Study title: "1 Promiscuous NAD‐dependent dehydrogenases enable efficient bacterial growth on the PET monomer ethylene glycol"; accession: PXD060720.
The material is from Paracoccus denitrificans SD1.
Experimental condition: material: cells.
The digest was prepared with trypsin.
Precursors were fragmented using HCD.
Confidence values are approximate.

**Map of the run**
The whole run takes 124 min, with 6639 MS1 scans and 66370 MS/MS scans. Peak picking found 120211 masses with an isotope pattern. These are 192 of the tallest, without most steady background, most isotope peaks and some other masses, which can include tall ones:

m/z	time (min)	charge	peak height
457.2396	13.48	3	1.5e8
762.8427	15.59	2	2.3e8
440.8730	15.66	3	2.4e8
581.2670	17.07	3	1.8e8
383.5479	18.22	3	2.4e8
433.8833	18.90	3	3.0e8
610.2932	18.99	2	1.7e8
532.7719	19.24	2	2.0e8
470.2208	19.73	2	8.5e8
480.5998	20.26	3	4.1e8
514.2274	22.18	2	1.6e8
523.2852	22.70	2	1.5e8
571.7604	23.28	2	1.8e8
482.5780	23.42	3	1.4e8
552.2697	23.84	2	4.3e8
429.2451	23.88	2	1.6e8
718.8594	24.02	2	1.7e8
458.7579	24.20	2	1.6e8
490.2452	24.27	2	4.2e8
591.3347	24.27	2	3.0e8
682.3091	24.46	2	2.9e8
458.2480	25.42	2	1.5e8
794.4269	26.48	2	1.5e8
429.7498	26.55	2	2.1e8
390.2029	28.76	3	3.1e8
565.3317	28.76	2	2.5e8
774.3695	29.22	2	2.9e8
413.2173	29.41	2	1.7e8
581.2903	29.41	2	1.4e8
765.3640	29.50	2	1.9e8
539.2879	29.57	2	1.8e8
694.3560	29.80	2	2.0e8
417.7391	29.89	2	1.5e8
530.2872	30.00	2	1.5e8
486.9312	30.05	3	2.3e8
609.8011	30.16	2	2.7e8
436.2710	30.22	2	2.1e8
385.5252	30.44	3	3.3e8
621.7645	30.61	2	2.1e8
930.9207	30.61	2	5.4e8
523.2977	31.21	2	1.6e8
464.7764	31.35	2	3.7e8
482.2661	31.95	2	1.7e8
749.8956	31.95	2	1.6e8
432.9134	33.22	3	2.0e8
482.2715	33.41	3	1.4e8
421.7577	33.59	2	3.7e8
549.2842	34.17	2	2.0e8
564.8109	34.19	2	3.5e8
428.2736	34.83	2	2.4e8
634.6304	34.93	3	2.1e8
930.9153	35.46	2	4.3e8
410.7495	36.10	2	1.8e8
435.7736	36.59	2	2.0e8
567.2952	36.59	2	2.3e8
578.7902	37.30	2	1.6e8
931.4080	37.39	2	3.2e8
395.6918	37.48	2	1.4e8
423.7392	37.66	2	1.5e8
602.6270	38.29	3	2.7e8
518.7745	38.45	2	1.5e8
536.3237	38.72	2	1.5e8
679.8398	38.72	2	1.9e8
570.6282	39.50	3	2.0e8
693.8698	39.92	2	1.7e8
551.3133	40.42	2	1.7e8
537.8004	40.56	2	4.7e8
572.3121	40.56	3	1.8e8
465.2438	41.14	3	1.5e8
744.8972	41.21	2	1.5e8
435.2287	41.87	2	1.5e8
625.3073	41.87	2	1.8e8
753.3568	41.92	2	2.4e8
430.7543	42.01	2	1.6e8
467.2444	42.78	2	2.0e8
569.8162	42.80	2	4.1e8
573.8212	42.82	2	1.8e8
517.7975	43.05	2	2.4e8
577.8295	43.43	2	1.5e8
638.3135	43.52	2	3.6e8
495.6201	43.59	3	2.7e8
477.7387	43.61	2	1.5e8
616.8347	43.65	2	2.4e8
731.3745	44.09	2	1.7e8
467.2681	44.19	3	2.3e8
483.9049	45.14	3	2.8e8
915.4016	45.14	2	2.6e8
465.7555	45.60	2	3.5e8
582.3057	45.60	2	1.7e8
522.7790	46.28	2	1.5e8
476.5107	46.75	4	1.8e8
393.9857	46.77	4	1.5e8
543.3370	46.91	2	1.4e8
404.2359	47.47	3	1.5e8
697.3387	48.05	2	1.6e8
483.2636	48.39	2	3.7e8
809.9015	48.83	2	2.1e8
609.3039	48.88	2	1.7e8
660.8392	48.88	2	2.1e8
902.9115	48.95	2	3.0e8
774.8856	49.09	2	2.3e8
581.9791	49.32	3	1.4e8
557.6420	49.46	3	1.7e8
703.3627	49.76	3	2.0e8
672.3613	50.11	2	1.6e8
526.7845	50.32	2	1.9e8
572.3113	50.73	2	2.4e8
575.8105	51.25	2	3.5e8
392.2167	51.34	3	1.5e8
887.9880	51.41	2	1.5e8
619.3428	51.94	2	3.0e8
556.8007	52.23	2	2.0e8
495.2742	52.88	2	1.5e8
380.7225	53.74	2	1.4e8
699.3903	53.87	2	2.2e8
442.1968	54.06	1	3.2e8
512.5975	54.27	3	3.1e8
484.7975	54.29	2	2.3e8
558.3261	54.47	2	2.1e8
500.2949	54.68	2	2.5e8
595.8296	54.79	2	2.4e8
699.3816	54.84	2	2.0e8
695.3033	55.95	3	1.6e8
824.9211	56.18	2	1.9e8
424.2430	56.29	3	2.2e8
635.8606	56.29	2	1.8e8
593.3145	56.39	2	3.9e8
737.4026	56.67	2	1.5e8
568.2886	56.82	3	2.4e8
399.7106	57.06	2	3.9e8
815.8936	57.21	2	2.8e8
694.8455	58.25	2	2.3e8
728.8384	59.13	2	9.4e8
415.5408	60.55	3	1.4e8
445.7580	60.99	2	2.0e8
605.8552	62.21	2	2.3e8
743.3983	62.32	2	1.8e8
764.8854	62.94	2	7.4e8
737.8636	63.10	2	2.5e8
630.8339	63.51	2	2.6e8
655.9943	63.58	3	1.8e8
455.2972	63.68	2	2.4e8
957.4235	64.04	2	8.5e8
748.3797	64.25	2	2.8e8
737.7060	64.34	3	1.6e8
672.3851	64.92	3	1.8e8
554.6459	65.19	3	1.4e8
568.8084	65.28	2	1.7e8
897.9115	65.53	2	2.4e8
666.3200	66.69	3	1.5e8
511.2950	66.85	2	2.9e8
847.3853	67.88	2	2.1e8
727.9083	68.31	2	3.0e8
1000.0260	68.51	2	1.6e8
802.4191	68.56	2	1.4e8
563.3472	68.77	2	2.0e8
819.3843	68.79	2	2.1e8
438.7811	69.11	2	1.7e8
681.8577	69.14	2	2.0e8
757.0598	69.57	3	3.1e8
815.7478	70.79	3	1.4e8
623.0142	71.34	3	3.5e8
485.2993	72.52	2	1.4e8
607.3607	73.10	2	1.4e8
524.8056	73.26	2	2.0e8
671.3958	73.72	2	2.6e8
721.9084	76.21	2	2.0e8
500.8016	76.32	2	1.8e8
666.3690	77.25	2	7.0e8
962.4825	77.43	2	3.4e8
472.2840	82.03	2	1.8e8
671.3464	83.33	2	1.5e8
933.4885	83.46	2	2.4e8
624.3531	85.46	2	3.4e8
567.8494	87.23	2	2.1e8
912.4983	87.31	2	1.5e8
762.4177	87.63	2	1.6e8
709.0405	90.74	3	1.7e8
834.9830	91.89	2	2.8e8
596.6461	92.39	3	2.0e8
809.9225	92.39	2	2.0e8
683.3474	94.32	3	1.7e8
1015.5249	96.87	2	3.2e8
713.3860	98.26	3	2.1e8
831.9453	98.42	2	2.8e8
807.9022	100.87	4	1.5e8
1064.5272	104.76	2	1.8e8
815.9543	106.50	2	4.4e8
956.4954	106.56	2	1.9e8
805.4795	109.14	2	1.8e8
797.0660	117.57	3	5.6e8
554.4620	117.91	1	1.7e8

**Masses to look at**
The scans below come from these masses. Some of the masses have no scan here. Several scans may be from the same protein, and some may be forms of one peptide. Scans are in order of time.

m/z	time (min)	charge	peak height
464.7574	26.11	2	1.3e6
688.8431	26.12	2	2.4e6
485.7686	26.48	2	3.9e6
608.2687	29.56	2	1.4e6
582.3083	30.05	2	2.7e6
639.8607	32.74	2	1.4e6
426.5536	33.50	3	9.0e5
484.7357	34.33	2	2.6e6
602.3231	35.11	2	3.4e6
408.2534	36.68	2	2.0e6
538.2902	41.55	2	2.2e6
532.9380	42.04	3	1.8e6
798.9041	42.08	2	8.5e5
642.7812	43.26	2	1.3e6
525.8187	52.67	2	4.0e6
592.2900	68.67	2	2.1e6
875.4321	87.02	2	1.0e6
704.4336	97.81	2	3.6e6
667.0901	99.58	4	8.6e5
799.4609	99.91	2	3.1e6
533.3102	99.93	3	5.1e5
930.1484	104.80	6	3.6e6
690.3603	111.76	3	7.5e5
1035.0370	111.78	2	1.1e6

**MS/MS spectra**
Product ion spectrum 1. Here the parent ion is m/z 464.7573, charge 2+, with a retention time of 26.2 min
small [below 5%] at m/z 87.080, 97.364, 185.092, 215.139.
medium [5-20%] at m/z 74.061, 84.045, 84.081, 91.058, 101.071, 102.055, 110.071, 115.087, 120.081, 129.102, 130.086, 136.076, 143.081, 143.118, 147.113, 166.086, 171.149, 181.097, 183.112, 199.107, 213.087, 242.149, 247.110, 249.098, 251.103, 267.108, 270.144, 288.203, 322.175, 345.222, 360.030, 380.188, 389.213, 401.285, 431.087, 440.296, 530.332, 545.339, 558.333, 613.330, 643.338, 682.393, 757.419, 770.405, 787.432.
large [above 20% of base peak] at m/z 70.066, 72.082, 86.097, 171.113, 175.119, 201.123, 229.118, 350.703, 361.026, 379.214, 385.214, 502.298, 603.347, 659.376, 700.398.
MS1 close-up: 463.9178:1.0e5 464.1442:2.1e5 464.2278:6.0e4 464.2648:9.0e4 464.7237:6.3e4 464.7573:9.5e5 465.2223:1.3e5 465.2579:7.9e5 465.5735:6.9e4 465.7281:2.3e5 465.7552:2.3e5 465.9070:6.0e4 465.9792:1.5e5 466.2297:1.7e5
Peptide candidates:
1) VEPTLVDR - 0.99
Protein: Penicillin-binding protein 1A (Pden_1816, A1B319)
Assigned peaks:
y1 175.119
y3 389.213
y4 502.298
y5 603.347
y6 700.398
y6 2+ 350.703
b2 229.118
y6-H2O 682.393
a2 201.123
internal PT-CO 171.113
internal PT-H2O 181.097
internal PT 199.107
internal TL 215.139
imm. P 70.066
imm. V 72.082
imm. T 74.061
imm. E-H2O 84.045
imm. L/I 86.097
imm. E 102.055
Probable second peptide in the scan: AAQEELLR (2+), giving b2 143.081, y2 288.203, y3 401.285, y4 530.332, y5 659.376, y6 787.432

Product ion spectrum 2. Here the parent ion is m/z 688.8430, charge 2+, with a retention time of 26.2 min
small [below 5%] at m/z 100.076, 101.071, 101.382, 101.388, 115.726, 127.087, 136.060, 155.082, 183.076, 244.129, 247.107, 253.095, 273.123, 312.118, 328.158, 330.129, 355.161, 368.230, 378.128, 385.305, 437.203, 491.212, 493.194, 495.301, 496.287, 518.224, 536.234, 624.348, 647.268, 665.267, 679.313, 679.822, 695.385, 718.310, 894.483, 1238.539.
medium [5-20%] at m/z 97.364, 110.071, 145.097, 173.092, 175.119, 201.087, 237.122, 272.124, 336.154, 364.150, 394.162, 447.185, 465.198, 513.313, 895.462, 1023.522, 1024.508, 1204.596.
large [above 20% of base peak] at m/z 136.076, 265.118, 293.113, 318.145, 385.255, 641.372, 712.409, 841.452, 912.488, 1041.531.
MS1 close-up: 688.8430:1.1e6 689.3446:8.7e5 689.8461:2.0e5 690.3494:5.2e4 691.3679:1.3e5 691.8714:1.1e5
Peptide candidates:
1) ATYEAEAQQPLR - 0.99
Protein: Penicillin-binding protein 1A (Pden_1816, A1B319)
Assigned peaks:
y1 175.119
y3 385.255
y4 513.313
y5 641.372
y6 712.409
y7 841.452
y8 912.488
y9 1041.531
y10 1204.596
b2 173.092
b3 336.154
b4 465.198
b5 536.234
y3-NH3 368.230
y4-H2O 495.301
y4-NH3 496.287
y5-NH3 624.348
y6-NH3 695.385
y8-H2O 894.483
y8-NH3 895.462
y9-H2O 1023.522
y9-NH3 1024.508
b2-H2O 155.082
b3-H2O 318.145
b4-H2O 447.185
b5-H2O 518.224
b6-H2O 647.268
b7-H2O 718.310
a2 145.097
a4 437.203
internal EA-H2O 183.076
internal EA 201.087
internal TY-CO 237.122
internal TY-H2O 247.107
internal TY 265.118
internal AEA 272.124
internal YE 293.113
internal EAE-H2O 312.118
internal AQQ 328.158
internal EAE 330.129
internal YEA 364.150
internal TYE 394.162
internal YEAE 493.194
imm. Q 101.071
imm. Y 136.076

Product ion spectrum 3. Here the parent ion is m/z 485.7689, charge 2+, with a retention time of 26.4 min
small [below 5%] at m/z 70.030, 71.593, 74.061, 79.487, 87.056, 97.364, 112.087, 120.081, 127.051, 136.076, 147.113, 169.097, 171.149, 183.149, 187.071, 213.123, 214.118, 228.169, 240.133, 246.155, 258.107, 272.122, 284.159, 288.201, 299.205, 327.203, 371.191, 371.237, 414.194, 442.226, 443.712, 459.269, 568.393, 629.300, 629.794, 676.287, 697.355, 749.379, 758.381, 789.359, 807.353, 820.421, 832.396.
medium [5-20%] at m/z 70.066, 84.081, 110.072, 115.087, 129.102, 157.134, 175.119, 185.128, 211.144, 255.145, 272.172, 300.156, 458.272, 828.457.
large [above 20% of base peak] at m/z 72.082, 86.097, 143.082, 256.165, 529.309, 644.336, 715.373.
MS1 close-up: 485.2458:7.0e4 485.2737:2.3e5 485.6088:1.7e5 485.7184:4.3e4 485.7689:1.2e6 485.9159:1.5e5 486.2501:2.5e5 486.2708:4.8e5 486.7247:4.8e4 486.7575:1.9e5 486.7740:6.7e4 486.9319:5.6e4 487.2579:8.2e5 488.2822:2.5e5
Peptide candidates:
1) AALADASVPR - 0.99
Protein: Penicillin-binding protein 1A (Pden_1816, A1B319)
Assigned peaks:
y1 175.119
y2 272.172
y3 371.237
y4 458.272
y5 529.309
y6 644.336
y7 715.373
y8 828.457
b2 143.082
b3 256.165
b4 327.203
b5 442.226
y2-NH3 255.145
a2 115.087
a3 228.169
a4 299.205
internal AL-CO 157.134
internal AL 185.128
internal AD 187.071
internal ADA 258.107
internal SVP 284.159
internal LAD 300.156
internal ALAD 371.191
imm. P 70.066
imm. V 72.082
imm. L/I 86.097
imm. R-NH3 112.087

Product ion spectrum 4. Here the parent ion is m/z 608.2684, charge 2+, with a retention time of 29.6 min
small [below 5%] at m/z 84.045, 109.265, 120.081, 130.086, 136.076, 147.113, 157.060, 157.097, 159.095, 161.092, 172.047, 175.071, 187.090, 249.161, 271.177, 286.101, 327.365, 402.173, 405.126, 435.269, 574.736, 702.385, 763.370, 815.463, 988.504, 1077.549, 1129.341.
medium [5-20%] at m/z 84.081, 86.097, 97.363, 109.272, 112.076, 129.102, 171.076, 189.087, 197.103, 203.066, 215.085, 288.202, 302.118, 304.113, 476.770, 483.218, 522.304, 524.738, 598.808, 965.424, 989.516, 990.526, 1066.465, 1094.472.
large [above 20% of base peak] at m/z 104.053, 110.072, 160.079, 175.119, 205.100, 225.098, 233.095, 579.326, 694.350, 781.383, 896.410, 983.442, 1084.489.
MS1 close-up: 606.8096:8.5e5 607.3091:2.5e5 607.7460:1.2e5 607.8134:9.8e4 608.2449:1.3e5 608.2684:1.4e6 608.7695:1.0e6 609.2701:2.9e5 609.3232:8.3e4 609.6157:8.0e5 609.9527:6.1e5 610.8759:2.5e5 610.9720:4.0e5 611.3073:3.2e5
Peptide candidates:
1) MTSDSDGSFIR - 0.99
Protein: Penicillin-binding protein 1A (Pden_1816, A1B319)
Assigned peaks:
y1 175.119
y2 288.202
y3 435.269
y4 522.304
y5 579.326
y6 694.350
y7 781.383
y8 896.410
y9 983.442
y10 1084.489
b2 233.095
y2-NH3 271.177
y7-H2O 763.370
y9-H2O 965.424
y9-H2O 2+ 483.218
b2-H2O 215.085
b3-H2O 302.118
a2 205.100
internal TS-CO 161.092
internal TS-H2O 171.076
internal SD-CO 175.071
internal TS 189.087
internal SD 203.066
internal TSD-H2O 286.101
internal TSD 304.113
internal SDSD 405.126
imm. L/I 86.097
imm. M 104.053
imm. F 120.081

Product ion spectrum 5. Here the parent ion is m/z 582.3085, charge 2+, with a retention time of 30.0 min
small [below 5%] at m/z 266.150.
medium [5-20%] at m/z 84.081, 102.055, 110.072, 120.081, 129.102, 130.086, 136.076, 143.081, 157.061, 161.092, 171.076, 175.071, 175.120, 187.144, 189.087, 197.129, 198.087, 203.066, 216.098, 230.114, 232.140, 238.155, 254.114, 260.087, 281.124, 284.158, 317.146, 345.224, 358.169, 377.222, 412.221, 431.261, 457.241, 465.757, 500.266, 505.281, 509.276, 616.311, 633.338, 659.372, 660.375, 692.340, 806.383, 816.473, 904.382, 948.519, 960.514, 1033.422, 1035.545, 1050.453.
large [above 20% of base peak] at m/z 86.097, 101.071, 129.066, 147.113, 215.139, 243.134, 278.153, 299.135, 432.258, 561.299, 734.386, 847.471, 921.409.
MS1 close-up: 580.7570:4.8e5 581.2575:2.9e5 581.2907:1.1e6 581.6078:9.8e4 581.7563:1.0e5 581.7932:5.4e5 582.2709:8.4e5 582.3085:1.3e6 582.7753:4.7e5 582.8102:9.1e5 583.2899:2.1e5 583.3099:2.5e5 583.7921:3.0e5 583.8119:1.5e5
Peptide candidates:
1) GASTITQQVMK - 0.99
Protein: Penicillin-binding protein 1A (Pden_1816, A1B319)
Assigned peaks:
y1 147.113
y2 278.153
y3 377.222
y4 505.281
y5 633.338
y6 734.386
y7 847.471
y8 948.519
y9 1035.545
b2 129.066
b3 216.098
b4 317.146
y1-H2O 129.102
y1-NH3 130.086
y5-NH3 616.311
y8-H2O 2+ 465.757
y9-H2O 2+ 509.276
b3-H2O 198.087
b4-H2O 299.135
b5-H2O 412.221
a2 101.071
internal ST-CO 161.092
internal ST-H2O 171.076
internal TI-CO 187.144
internal ST 189.087
internal TI-H2O 197.129
internal TI 215.139
internal TQ 230.114
internal TQQV 457.241
imm. K-NH3 84.081
imm. L/I 86.097
Probable second peptide in the scan: LEDNMESIGR (2+), giving y1 175.120, y2 232.140, b2 243.134, y3 345.224, y4 432.258, y5 561.299, y6 692.340, y7 806.383, y8 921.409, y9 1050.453

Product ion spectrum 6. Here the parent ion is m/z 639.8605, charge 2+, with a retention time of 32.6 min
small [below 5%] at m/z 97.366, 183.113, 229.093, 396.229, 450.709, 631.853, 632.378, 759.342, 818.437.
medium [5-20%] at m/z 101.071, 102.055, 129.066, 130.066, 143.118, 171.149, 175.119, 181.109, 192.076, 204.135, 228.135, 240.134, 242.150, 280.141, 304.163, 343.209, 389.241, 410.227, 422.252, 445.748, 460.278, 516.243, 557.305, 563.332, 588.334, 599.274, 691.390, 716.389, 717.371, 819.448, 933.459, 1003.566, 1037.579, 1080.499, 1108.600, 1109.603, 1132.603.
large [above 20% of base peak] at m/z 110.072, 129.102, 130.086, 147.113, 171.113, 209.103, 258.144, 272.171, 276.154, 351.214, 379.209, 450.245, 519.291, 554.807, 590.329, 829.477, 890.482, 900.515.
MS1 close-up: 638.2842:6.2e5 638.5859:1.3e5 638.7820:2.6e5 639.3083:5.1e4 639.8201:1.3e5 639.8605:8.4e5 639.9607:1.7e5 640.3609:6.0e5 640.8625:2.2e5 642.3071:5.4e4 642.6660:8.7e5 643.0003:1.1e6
Peptide candidates:
1) VAAHALQQALEK - 0.99
Protein: Penicillin-binding protein 1A (Pden_1816, A1B319)
Assigned peaks:
y1 147.113
y2 276.154
y3 389.241
y4 460.278
y5 588.334
y6 716.389
y7 829.477
y8 900.515
y9 1037.579
y9 2+ 519.291
y10 1108.600
y10 2+ 554.807
y11 2+ 590.329
b2 171.113
b3 242.150
b4 379.209
b5 450.245
b6 563.332
b7 691.390
b8 819.448
b8 2+ 410.227
b9 890.482
b9 2+ 445.748
b10 1003.566
b11 1132.603
y1-H2O 129.102
y1-NH3 130.086
y2-H2O 258.144
a2 143.118
a4 351.214
a5 422.252
internal AH-CO 181.109
internal AH 209.103
internal AAH 280.141
imm. Q 101.071
imm. E 102.055
imm. H 110.072
y10 isotope 1109.603

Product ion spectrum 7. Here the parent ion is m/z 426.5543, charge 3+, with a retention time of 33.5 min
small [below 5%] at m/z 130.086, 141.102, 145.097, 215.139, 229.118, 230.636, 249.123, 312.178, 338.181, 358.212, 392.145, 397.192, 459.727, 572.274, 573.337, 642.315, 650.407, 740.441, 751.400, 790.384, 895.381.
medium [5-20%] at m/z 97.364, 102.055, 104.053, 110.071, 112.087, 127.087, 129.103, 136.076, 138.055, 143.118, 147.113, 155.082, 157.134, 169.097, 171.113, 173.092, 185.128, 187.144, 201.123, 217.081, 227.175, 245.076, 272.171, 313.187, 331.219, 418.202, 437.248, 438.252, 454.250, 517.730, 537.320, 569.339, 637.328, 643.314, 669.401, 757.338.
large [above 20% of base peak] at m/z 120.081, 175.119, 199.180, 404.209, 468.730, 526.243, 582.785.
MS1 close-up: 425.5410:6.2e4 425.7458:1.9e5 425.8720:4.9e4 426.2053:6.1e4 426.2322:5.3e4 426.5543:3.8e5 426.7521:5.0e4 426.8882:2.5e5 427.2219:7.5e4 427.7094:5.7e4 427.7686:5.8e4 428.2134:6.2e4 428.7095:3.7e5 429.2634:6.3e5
Peptide candidates:
1) LIDEFAEERR - 0.99
Protein: Penicillin-binding protein 1A (Pden_1816, A1B319)
Assigned peaks:
y1 175.119
y2 331.219
y3 2+ 230.636
y6 2+ 404.209
y7 2+ 468.730
y8 2+ 526.243
y9 2+ 582.785
b2 227.175
y4-NH3 572.274
y5-NH3 643.314
y6-NH3 790.384
y7-H2O 2+ 459.727
y8-NH3 2+ 517.730
a2 199.180
internal ID-CO 201.123
internal DE-CO 217.081
internal ID 229.118
internal DE 245.076
internal DEF 392.145
imm. E 102.055
imm. R-NH3 112.087
imm. F 120.081

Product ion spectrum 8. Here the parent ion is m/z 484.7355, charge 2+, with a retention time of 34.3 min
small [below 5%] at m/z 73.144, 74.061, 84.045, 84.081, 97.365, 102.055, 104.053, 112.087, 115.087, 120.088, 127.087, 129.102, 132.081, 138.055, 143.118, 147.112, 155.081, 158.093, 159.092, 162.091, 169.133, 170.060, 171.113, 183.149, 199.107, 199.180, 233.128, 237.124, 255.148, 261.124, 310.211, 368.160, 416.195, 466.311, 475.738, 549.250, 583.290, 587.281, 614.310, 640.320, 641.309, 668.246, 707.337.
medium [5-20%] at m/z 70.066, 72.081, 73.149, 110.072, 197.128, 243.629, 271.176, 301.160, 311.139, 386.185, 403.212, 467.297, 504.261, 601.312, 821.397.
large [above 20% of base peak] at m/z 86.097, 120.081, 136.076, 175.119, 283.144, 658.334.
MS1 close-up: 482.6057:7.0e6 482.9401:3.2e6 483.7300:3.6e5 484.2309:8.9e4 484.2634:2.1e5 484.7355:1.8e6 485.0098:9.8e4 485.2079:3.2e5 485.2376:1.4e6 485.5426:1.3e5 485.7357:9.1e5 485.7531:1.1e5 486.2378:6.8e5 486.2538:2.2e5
Peptide candidates:
1) FYGPTPMR - 0.99
Protein: Penicillin-binding protein 1A (Pden_1816, A1B319)
Assigned peaks:
y1 175.119
y3 403.212
y4 504.261
y5 601.312
y5 2+ 301.160
y6 658.334
y7 821.397
b2 311.139
b3 368.160
y1-NH3 158.093
y3-NH3 386.185
y4-H2O 2+ 243.629
y6-H2O 640.320
y6-NH3 641.309
a2 283.144
internal GP-CO 127.087
internal GP 155.081
internal PT-CO 171.113
internal PT 199.107
imm. P 70.066
imm. T 74.061
imm. M 104.053
imm. R-NH3 112.087
imm. F 120.081
imm. Y 136.076

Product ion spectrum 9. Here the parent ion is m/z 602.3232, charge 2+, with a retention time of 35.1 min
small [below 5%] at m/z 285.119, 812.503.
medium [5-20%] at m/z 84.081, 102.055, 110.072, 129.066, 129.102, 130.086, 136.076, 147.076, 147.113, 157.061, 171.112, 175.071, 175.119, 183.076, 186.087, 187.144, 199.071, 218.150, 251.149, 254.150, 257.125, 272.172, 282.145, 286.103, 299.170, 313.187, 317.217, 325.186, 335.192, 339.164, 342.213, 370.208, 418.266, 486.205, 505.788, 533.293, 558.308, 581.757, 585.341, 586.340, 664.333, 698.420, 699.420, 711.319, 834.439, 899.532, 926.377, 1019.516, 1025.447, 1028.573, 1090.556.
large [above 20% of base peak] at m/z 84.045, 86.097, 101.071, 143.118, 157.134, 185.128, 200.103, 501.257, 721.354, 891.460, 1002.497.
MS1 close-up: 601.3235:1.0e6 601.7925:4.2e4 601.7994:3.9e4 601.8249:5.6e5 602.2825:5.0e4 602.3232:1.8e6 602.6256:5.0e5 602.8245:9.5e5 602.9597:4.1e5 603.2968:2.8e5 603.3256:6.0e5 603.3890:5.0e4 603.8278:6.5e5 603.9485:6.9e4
Peptide candidates:
1) IAQGIGMDTVAK - 0.99
Protein: Penicillin-binding protein 1A (Pden_1816, A1B319)
Assigned peaks:
y1 147.113
y2 218.150
y3 317.217
y4 418.266
y5 533.293
y6 664.333
y7 721.354
y8 834.439
y9 891.460
y10 1019.516
y11 1090.556
b2 185.128
b3 313.187
b4 370.208
y1-H2O 129.102
y1-NH3 130.086
y10-NH3 1002.497
y10-H2O 2+ 501.257
a2 157.134
a4 342.213
internal GI-CO 143.118
internal GI 171.112
internal QG 186.087
internal AQ 200.103
internal AQG 257.125
internal QGI 299.170
imm. Q-NH3 84.045
imm. K-NH3 84.081
imm. L/I 86.097
imm. Q 101.071

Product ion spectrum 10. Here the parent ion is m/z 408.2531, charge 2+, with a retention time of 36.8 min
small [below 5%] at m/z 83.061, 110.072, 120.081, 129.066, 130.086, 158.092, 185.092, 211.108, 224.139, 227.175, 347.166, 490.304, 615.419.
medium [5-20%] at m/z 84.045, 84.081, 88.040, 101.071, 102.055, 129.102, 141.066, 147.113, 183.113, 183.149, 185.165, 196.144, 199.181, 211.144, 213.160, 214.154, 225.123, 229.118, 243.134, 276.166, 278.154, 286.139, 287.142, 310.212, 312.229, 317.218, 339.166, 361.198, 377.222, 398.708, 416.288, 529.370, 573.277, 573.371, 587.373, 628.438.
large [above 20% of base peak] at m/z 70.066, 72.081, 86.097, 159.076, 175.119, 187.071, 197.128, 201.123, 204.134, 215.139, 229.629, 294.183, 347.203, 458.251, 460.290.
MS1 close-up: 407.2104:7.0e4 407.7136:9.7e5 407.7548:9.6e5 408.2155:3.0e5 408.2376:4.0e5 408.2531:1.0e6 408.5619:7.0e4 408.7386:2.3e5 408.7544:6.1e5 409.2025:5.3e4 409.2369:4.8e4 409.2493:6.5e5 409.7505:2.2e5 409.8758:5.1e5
Peptide candidates:
1) ELILATR - 0.90
Protein: Penicillin-binding protein 1A (Pden_1816, A1B319)
Assigned peaks:
y1 175.119
y2 276.166
y3 347.203
y4 460.290
y5 573.371
b2 243.134
y1-NH3 158.092
b2-H2O 225.123
a1 102.055
a2 215.139
imm. E-H2O 84.045
imm. L/I 86.097

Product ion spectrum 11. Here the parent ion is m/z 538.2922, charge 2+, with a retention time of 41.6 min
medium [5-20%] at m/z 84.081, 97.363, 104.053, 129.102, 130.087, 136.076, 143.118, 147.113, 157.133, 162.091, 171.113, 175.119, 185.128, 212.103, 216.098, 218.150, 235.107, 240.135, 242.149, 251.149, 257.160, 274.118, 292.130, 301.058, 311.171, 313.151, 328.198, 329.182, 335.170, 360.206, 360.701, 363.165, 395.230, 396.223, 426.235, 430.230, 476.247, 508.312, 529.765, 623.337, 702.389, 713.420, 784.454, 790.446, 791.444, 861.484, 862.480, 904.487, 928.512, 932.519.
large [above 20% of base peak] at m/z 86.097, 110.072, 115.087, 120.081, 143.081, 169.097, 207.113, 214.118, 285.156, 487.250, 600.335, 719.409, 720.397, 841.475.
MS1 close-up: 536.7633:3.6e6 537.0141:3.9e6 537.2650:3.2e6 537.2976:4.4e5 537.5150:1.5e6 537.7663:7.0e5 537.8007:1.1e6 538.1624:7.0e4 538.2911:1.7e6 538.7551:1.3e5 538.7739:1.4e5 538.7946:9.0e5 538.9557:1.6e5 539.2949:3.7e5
Peptide candidates:
1) FSGAILGPDAK - 0.99
Protein: Penicillin-binding protein 1A (Pden_1816, A1B319)
Assigned peaks:
y1 147.113
y2 218.150
y4 430.230
y5 487.250
y6 600.335
y7 713.420
y8 784.454
y9 841.475
y10 928.512
b2 235.107
b3 292.130
b4 363.165
b5 476.247
y1-H2O 129.102
y1-NH3 130.087
b3-H2O 274.118
a2 207.113
a4 335.170
internal SGA 216.098
internal GAI 242.149
internal SGAI 329.182
imm. K-NH3 84.081
imm. L/I 86.097
imm. F 120.081

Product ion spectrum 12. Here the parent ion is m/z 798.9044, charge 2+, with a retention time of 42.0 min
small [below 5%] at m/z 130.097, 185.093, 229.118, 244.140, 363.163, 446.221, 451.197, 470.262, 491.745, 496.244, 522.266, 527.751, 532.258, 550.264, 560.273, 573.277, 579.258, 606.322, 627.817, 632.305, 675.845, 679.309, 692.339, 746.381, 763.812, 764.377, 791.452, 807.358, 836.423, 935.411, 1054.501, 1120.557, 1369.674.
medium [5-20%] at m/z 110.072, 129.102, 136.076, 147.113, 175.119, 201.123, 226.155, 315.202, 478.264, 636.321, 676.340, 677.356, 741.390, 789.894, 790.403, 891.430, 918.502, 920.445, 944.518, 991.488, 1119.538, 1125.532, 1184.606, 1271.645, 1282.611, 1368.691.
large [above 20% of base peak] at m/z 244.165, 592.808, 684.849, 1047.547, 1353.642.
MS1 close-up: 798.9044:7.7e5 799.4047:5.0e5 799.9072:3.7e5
Peptide candidates:
1) DLPSHEQLAQYAPK - 0.99
Protein: Penicillin-binding protein 1A (Pden_1816, A1B319)
Assigned peaks:
y1 147.113
y2 244.165
y3 315.202
y4 478.264
y5 606.322
y6 677.356
y8 918.502
y9 1047.547
y10 1184.606
y10 2+ 592.808
y11 1271.645
y11 2+ 636.321
y12 1368.691
y12 2+ 684.849
y13 2+ 741.390
b2 229.118
b5 550.264
b6 679.309
b7 807.358
b8 920.445
b9 991.488
b9 2+ 496.244
b10 1119.538
b10 2+ 560.273
b11 1282.611
b12 1353.642
y1-H2O 129.102
y2-H2O 226.155
y12-H2O 2+ 675.845
y12-NH3 2+ 676.340
b5-H2O 532.258
a2 201.123
a5 522.266
precursor-H2O 2+ 789.894
internal PS 185.093
internal AQY 363.163
internal PSHEQL 692.339
imm. H 110.072
imm. Y 136.076

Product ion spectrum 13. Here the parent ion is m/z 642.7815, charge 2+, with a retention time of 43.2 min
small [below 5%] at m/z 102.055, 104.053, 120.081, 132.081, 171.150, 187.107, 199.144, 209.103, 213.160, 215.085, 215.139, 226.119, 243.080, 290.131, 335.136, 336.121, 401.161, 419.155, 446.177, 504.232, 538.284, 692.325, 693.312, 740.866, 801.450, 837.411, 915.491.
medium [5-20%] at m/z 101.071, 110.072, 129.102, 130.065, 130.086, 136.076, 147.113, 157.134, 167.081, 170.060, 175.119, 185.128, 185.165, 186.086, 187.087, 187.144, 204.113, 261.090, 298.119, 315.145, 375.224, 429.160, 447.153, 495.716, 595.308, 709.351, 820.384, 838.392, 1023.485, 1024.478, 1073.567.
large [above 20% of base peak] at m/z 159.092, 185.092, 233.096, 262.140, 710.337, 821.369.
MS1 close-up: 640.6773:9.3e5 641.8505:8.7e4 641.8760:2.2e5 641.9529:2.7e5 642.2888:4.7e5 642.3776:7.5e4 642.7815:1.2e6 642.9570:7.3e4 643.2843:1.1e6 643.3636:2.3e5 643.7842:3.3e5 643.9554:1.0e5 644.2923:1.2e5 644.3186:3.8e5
Peptide candidates:
1) EMWQN(+0.98)GYIDK - 0.99
Protein: Penicillin-binding protein 1A (Pden_1816, A1B319)
Assigned peaks:
y1 147.113
y2 262.140
y3 375.224
y4 538.284
y5 595.308
y6 710.337
y7 838.392
y8 1024.478
b2 261.090
y1-H2O 129.102
y1-NH3 130.086
y6-H2O 692.325
y6-NH3 693.312
y7-H2O 820.384
y7-NH3 821.369
y8-NH3 2+ 504.232
b2-H2O 243.080
b3-H2O 429.160
a1 102.055
a2 233.096
internal WQ 315.145
internal N(+0.98)GY 336.121
imm. Q 101.071
imm. M 104.053
imm. Y 136.076
imm. W 159.092

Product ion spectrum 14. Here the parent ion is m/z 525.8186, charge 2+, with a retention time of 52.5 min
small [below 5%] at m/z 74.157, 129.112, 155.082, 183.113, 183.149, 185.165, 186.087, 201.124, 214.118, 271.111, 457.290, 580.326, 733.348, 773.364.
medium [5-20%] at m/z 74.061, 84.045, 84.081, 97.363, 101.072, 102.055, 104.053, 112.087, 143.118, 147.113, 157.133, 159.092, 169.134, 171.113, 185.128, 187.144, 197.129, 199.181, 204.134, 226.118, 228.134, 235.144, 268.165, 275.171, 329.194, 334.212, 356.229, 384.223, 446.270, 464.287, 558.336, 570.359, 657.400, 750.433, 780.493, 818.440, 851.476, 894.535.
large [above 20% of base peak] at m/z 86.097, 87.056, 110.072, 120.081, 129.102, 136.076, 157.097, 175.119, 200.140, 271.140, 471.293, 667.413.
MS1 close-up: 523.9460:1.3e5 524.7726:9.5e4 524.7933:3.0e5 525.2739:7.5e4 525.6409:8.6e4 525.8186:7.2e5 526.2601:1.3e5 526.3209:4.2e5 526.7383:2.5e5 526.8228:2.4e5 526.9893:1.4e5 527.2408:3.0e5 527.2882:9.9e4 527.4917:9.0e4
Peptide candidates:
1) GVNLPVPVAGK - 0.99
Protein: Penicillin-binding protein 1A (Pden_1816, A1B319)
Assigned peaks:
y1 147.113
y2 204.134
y3 275.171
y5 471.293
y6 570.359
y7 667.413
y7 2+ 334.212
y8 780.493
y9 894.535
b2 157.097
b3 271.140
b4 384.223
y4-H2O 356.229
a2 129.102
internal VA-CO 143.118
internal PV-CO 169.134
internal VA 171.113
internal PV 197.129
internal NL-CO 200.140
internal VN 214.118
internal NL 228.134
internal PVA 268.165
internal PVPVA 464.287
imm. K-NH3 84.081
imm. L/I 86.097
imm. N 87.056

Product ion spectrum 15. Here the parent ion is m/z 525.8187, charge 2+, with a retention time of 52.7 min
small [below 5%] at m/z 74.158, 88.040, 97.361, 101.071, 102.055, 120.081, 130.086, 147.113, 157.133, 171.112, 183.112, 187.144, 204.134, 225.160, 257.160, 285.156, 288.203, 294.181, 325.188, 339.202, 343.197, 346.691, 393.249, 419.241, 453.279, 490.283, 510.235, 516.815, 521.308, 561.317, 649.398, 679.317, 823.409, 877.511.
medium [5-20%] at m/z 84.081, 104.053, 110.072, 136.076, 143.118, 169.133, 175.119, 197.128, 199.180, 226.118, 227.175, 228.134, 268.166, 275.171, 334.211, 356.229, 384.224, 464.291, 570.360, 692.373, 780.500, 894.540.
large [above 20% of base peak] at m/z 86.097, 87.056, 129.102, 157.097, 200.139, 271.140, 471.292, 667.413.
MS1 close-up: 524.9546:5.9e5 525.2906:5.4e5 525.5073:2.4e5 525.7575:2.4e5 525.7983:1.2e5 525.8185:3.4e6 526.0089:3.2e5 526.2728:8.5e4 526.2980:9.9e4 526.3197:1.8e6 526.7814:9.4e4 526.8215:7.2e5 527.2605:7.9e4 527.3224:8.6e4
Same precursor as scan 14 and at about the same time. Recurring here: that scan's y2, y3, y5, y6, y7, y7 2+, y8 and y9.
Peptide candidates:
1) GVNLPVPVAGK - 0.99
Protein: Penicillin-binding protein 1A (Pden_1816, A1B319)
Assigned peaks:
y1 147.113
y2 204.134
y3 275.171
y5 471.292
y6 570.360
y7 667.413
y7 2+ 334.211
y8 780.500
y9 894.540
b2 157.097
b3 271.140
b4 384.224
y1-NH3 130.086
y3-H2O 257.160
y4-H2O 356.229
y9-NH3 877.511
a2 129.102
precursor-H2O 2+ 516.815
internal VA-CO 143.118
internal PV-CO 169.133
internal VA 171.112
internal PV 197.128
internal NL-CO 200.139
internal NL 228.134
internal PVA 268.166
internal PVP 294.181
internal NLP 325.188
internal PVPV 393.249
internal PVPVAG 521.308
imm. K-NH3 84.081
imm. L/I 86.097
imm. N 87.056

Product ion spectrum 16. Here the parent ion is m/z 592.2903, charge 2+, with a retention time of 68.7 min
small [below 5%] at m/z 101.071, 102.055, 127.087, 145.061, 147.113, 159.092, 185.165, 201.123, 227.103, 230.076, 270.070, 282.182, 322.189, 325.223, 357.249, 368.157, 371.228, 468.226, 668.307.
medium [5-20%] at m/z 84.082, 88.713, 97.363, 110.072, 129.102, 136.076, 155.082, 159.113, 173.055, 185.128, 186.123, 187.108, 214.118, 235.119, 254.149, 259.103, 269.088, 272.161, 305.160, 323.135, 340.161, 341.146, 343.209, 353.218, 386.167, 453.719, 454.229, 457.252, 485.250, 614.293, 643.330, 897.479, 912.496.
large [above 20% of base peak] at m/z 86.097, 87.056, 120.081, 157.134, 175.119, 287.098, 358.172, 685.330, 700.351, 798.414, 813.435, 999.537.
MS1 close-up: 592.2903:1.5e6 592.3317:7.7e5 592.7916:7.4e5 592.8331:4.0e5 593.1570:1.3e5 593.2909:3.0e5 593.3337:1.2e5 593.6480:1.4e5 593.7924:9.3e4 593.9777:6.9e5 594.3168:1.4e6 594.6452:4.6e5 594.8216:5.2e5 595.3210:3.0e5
Peptide candidates:
1) GDNVIAEYFR - 0.99
Protein: Penicillin-binding protein 1A (Pden_1816, A1B319)
Assigned peaks:
y1 175.119
y2 322.189
y3 485.250
y4 614.293
y5 685.330
y6 798.414
y7 897.479
b2 173.055
b3 287.098
b4 386.167
y2-NH3 305.160
y3-NH3 468.226
y5-NH3 668.307
b3-H2O 269.088
b3-NH3 270.070
b4-H2O 368.157
a2 145.061
a3 259.103
a4 358.172
internal NV-CO 186.123
internal NV 214.118
internal DN 230.076
imm. L/I 86.097
imm. N 87.056
imm. E 102.055
imm. F 120.081
imm. Y 136.076
Probable second peptide in the scan: AISVLGWNPAR (2+), giving b2 185.128, b3 272.161, y3 343.209, b4 371.228, y4 457.252, y5 643.330, y6 700.351, y7 813.435, y9 999.537

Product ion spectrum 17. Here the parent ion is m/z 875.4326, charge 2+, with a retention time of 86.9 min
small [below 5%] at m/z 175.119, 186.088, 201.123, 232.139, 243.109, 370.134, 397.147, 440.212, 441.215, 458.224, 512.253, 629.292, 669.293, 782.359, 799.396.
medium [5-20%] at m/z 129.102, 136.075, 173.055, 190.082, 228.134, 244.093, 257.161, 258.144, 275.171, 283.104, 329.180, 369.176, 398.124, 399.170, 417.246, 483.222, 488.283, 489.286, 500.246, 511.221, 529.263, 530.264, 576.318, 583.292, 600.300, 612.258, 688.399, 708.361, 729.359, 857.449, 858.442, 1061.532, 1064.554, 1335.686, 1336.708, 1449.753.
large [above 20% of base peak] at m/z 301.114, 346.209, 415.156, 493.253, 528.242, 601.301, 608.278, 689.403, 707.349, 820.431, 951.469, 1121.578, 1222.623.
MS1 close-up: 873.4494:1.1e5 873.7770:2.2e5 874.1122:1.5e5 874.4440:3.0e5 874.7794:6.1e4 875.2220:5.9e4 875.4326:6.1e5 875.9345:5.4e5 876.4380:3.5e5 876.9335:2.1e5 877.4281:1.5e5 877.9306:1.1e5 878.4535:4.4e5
Peptide candidates:
1) DGQNLTGLMLVDGGFGR - 0.99
Protein: Penicillin-binding protein 1A (Pden_1816, A1B319)
Assigned peaks:
y1 175.119
y2 232.139
y5 493.253
y6 608.278
y7 707.349
y8 820.431
y9 951.469
y10 1064.554
y11 1121.578
y12 1222.623
y14 1449.753
b2 173.055
b3 301.114
b4 415.156
b5 528.242
b6 629.292
b8 799.396
b3-H2O 283.104
b4-H2O 397.147
b6-NH3 612.258
b8-NH3 782.359
a5 500.246
internal GQ 186.088
internal NL 228.134
internal QN 243.109
internal NLT 329.180

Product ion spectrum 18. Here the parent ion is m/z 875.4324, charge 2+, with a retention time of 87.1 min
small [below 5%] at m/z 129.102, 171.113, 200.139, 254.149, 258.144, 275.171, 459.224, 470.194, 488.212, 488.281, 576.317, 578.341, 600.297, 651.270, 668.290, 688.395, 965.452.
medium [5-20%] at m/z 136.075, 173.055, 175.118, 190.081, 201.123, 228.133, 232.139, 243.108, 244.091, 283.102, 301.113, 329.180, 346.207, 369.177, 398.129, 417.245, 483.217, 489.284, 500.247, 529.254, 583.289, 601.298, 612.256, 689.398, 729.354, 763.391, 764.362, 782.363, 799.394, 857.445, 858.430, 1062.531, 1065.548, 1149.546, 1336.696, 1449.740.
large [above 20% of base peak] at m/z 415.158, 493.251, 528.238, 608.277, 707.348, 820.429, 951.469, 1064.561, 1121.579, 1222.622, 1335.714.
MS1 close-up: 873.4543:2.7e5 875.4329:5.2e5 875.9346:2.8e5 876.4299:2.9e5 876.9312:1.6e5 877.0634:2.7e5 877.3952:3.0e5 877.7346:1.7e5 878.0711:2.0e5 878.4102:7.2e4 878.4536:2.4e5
Same precursor as scan 17 and at about the same time. Recurring here: that scan's y6, y7, y8, y9, y10, y11, y12 and y14.
Peptide candidates:
1) DGQNLTGLMLVDGGFGR - 0.99
Protein: Penicillin-binding protein 1A (Pden_1816, A1B319)
Assigned peaks:
y1 175.118
y2 232.139
y5 493.251
y6 608.277
y7 707.348
y8 820.429
y9 951.469
y10 1064.561
y11 1121.579
y12 1222.622
y13 1335.714
y14 1449.740
b2 173.055
b3 301.113
b4 415.158
b5 528.238
b8 799.394
b3-H2O 283.102
b4-NH3 398.129
b6-NH3 612.256
b7-H2O 668.290
b8-NH3 782.363
a5 500.247
internal GL 171.113
internal NL-CO 200.139
internal NL 228.133
internal QN 243.108
internal NLT 329.180
internal MLVD 459.224

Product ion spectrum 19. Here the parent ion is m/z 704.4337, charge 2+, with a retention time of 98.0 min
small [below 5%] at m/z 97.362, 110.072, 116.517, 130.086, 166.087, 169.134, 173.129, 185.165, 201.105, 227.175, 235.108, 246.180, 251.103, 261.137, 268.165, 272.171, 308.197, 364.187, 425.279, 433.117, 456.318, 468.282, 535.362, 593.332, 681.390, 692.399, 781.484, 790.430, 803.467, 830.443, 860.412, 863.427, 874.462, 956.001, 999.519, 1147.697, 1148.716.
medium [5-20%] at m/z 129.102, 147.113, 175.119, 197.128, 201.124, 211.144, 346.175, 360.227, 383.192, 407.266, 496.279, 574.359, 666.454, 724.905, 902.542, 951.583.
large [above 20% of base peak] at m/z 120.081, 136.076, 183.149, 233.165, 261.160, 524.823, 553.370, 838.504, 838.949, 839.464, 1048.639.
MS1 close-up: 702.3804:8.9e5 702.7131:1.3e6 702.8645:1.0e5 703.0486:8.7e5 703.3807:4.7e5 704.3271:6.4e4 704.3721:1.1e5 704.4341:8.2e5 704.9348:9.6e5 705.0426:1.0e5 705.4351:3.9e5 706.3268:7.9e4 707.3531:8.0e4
Peptide candidates:
1) IFVPIGDIPPLVK - 0.99
Protein: Penicillin-binding protein 1A (Pden_1816, A1B319)
Assigned peaks:
y1 147.113
y2 246.180
y4 456.318
y5 553.370
y6 666.454
y7 781.484
y8 838.504
y9 951.583
y10 1048.639
y10 2+ 524.823
y11 1147.697
y11 2+ 574.359
b2 261.160
b3 360.227
y1-H2O 129.102
y1-NH3 130.086
a2 233.165
internal VP-CO 169.134
internal PI-CO 183.149
internal VP 197.128
internal PI 211.144
internal PIG 268.165
internal IPP 308.197
internal PIGD 383.192
internal PPLV 407.266
internal PIGDI 496.279
internal PIGDIP 593.332
imm. F 120.081

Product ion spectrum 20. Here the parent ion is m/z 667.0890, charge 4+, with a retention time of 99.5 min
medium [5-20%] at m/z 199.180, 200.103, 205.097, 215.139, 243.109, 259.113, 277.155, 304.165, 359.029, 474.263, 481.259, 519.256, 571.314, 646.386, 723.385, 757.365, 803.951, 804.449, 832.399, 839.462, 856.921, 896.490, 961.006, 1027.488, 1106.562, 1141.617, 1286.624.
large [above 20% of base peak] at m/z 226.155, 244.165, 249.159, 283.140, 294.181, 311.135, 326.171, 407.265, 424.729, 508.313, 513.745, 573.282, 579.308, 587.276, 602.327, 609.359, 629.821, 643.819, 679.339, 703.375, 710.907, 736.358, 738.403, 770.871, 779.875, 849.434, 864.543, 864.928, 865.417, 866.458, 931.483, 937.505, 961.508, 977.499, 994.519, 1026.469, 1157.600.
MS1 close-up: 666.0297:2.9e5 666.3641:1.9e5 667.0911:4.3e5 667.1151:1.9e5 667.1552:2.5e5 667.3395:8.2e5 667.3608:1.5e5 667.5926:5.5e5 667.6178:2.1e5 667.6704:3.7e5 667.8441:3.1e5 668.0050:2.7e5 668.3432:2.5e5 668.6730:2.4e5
Peptide candidates:
1) FGVYDHLGHFLANSLGAQETTLFK - 0.99
Protein: Penicillin-binding protein 1A (Pden_1816, A1B319)
Assigned peaks:
y2 294.181
y3 407.265
y4 508.313
y5 609.359
y6 738.403
y7 866.458
y8 937.505
y9 994.519
b2 205.097
b3 304.165
b7 832.399
b9 1026.469
b9 2+ 513.745
b10 2+ 587.276
b11 1286.624
b11 2+ 643.819
b12 2+ 679.339
b13 2+ 736.358
b14 2+ 779.875
b16 2+ 864.928
y2-NH3 277.155
y7-NH3 849.434
y7-H2O 2+ 424.729
y9-NH3 977.499
b14-H2O 2+ 770.871
internal AQ 200.103
internal TL 215.139
Probable second peptide in the scan: LYDTYGFPLDLTQDALR (3+), giving y5 602.327, y6 703.375, y8 931.483, y10 1141.617

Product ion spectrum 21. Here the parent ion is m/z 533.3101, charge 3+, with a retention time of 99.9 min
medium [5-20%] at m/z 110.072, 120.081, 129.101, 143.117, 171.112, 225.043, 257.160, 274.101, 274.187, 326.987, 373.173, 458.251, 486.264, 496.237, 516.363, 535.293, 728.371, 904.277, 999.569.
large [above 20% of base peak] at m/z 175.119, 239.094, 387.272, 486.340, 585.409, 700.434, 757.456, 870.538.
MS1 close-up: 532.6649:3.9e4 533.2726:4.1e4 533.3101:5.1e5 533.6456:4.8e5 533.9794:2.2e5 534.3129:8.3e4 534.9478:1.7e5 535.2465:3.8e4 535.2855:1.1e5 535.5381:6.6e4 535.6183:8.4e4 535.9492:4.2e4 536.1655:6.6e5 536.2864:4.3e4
Peptide candidates:
1) VASDLLELGDVVLVR - 0.99
Protein: Penicillin-binding protein 1A (Pden_1816, A1B319)
Assigned peaks:
y1 175.119
y2 274.187
y3 387.272
y4 486.340
y5 585.409
y6 700.434
y7 757.456
y8 870.538
b2 171.112
b4 373.173
y2-NH3 257.160
a2 143.117
internal ASD 274.101

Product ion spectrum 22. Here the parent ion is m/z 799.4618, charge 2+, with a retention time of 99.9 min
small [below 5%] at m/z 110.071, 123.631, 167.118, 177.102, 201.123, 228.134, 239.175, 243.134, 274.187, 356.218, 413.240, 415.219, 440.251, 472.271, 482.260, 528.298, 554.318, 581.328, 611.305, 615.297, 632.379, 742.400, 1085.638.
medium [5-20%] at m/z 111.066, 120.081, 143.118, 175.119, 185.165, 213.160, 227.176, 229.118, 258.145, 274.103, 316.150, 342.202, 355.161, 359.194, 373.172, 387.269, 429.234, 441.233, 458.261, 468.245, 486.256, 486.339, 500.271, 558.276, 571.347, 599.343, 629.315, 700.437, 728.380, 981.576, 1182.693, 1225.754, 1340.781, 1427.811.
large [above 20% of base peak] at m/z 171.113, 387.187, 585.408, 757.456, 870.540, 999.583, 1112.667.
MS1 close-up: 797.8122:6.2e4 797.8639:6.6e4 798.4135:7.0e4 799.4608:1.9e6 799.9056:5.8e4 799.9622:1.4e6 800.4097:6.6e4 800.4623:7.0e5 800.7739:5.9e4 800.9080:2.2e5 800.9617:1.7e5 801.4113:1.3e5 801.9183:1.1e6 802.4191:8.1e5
The same neutral mass as scan 21, in a different charge state and at about the same time. Recurring here: scan 21's y1, y2, y3, y4, y5, y6, y7 and y8.
Peptide candidates:
1) VASDLLELGDVVLVR - 0.99
Protein: Penicillin-binding protein 1A (Pden_1816, A1B319)
Assigned peaks:
y1 175.119
y2 274.187
y3 387.269
y4 486.339
y5 585.408
y6 700.437
y7 757.456
y8 870.540
y9 999.583
y10 1112.667
y11 1225.754
y12 1340.781
y13 1427.811
b2 171.113
b3 258.145
b4 373.172
b5 486.256
b6 599.343
b7 728.380
y9-H2O 981.576
b4-H2O 355.161
b5-H2O 468.245
b6-H2O 581.328
a2 143.118
a5 458.261
a6 571.347
internal VL-CO 185.165
internal DL-CO 201.123
internal VL 213.160
internal LL 227.176
internal DL 229.118
internal LE 243.134
internal ASD 274.103
internal SDL 316.150
internal DLL 342.202
internal LLE 356.218
internal ASDL 387.187
internal LELG 413.240
internal SDLL 429.234

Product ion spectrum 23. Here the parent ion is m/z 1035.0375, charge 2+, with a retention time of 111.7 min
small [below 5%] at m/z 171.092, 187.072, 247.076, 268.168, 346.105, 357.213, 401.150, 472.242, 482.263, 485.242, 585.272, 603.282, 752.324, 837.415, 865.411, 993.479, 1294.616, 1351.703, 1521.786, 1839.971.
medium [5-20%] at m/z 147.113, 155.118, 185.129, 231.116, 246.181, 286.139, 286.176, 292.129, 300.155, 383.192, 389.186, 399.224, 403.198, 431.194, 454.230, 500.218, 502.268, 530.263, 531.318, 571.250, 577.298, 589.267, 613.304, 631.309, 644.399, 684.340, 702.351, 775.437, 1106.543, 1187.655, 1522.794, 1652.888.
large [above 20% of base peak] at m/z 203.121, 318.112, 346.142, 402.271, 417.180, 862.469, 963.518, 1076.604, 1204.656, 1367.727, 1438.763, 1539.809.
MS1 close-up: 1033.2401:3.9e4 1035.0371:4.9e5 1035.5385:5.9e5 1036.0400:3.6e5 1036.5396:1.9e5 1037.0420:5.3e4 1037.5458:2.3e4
Peptide candidates:
1) VMDAITAYQLTSMLEGVVK - 0.99
Protein: Penicillin-binding protein 1A (Pden_1816, A1B319)
Assigned peaks:
y1 147.113
y2 246.181
y4 402.271
y5 531.318
y6 644.399
y7 775.437
y8 862.469
y9 963.518
y9 2+ 482.263
y10 1076.604
y11 1204.656
y12 1367.727
y13 1438.763
y14 1539.809
y15 1652.888
b2 231.116
b3 346.142
b4 417.180
b5 530.263
b6 631.309
b7 702.351
b8 865.411
b9 993.479
b10 1106.543
b12 1294.616
y14-H2O 1521.786
y14-NH3 1522.794
b6-H2O 613.304
b7-H2O 684.340
a2 203.121
a4 389.186
a5 502.268
a8 837.415
internal AI 185.129
internal DA 187.072
internal MD 247.076
internal EGV 286.139
internal AIT 286.176
internal YQ 292.129
internal DAI 300.155
internal MDA 318.112
internal AITA 357.213
internal LEGV 399.224
internal MDAI 431.194

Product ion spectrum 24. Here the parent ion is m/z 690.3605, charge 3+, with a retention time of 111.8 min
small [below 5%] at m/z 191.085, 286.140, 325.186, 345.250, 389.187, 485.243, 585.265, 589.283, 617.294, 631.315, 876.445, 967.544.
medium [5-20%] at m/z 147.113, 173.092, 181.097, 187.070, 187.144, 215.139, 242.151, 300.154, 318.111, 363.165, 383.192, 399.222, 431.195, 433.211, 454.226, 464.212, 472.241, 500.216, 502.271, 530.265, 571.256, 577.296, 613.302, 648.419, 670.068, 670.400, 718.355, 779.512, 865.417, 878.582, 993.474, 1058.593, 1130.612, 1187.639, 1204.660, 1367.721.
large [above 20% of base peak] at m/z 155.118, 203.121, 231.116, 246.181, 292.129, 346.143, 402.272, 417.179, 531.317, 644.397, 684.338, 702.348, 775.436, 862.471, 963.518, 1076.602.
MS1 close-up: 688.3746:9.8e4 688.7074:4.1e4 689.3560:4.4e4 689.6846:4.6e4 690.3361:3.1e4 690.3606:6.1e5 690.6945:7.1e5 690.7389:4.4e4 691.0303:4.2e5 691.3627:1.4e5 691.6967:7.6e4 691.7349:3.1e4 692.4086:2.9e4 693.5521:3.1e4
Same neutral mass as scan 23, at another charge and at about the same time. Shared peaks include that scan's y5, y6, y7, y8, y9, y10, y11 and y12.
Peptide candidates:
1) VMDAITAYQLTSMLEGVVK - 0.99
Protein: Penicillin-binding protein 1A (Pden_1816, A1B319)
Assigned peaks:
y1 147.113
y2 246.181
y3 345.250
y4 402.272
y5 531.317
y6 644.397
y7 775.436
y8 862.471
y9 963.518
y10 1076.602
y11 1204.660
y12 1367.721
b2 231.116
b3 346.143
b4 417.179
b5 530.265
b6 631.315
b7 702.348
b8 865.417
b9 993.474
y10-H2O 1058.593
y11-NH3 1187.639
b6-H2O 613.302
b7-H2O 684.338
a2 203.121
a4 389.187
a5 502.271
internal TA 173.092
internal DA 187.070
internal IT-CO 187.144
internal IT 215.139
internal QL 242.151
internal EGV 286.140
internal YQ 292.129
internal DAI 300.154
internal MDA 318.111
internal AYQ 363.165
internal LEGV 399.222
internal MDAI 431.195
internal LTSM 433.211
internal TAYQ 464.212

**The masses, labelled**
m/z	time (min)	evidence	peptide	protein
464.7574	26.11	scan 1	VEPTLVDR	Penicillin-binding protein 1A (A1B319)
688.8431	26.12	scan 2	ATYEAEAQQPLR	Penicillin-binding protein 1A (A1B319)
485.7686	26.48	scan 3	AALADASVPR	Penicillin-binding protein 1A (A1B319)
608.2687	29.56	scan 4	MTSDSDGSFIR	Penicillin-binding protein 1A (A1B319)
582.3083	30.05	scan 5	GASTITQQVMK	Penicillin-binding protein 1A (A1B319)
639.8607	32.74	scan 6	VAAHALQQALEK	Penicillin-binding protein 1A (A1B319)
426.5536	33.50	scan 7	LIDEFAEERR	Penicillin-binding protein 1A (A1B319)
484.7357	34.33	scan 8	FYGPTPMR	Penicillin-binding protein 1A (A1B319)
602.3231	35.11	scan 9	IAQGIGMDTVAK	Penicillin-binding protein 1A (A1B319)
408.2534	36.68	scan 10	ELILATR	Penicillin-binding protein 1A (A1B319)
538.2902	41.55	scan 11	FSGAILGPDAK	Penicillin-binding protein 1A (A1B319)
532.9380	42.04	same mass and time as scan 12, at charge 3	DLPSHEQLAQYAPK	Penicillin-binding protein 1A (A1B319)
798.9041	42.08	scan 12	DLPSHEQLAQYAPK	Penicillin-binding protein 1A (A1B319)
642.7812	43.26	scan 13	EMWQN(+0.98)GYIDK	Penicillin-binding protein 1A (A1B319)
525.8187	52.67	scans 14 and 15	GVNLPVPVAGK	Penicillin-binding protein 1A (A1B319)
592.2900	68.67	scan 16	GDNVIAEYFR	Penicillin-binding protein 1A (A1B319)
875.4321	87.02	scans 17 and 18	DGQNLTGLMLVDGGFGR	Penicillin-binding protein 1A (A1B319)
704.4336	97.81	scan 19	IFVPIGDIPPLVK	Penicillin-binding protein 1A (A1B319)
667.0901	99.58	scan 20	FGVYDHLGHFLANSLGAQETTLFK	Penicillin-binding protein 1A (A1B319)
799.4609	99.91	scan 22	VASDLLELGDVVLVR	Penicillin-binding protein 1A (A1B319)
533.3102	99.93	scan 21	VASDLLELGDVVLVR	Penicillin-binding protein 1A (A1B319)
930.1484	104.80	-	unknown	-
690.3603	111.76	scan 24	VMDAITAYQLTSMLEGVVK	Penicillin-binding protein 1A (A1B319)
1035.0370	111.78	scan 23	VMDAITAYQLTSMLEGVVK	Penicillin-binding protein 1A (A1B319)

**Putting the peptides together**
- Scans 1, 2, 3, 4, 5, 6, 7, 8, 9, 10, 11, 12, 13, 14, 15, 16, 17, 18, 19, 20, 21, 22, 23 and 24: 20 peptides of Penicillin-binding protein 1A (Pden_1816, A1B319). These scans cover residues 37-50, 62-84, 123-133, 149-155, 234-255, 310-321, 349-358, 412-426, 428-438, 531-538, 552-563, 568-591, 606-613, 653-671, 677-687 and 764-801 of its 845 residues.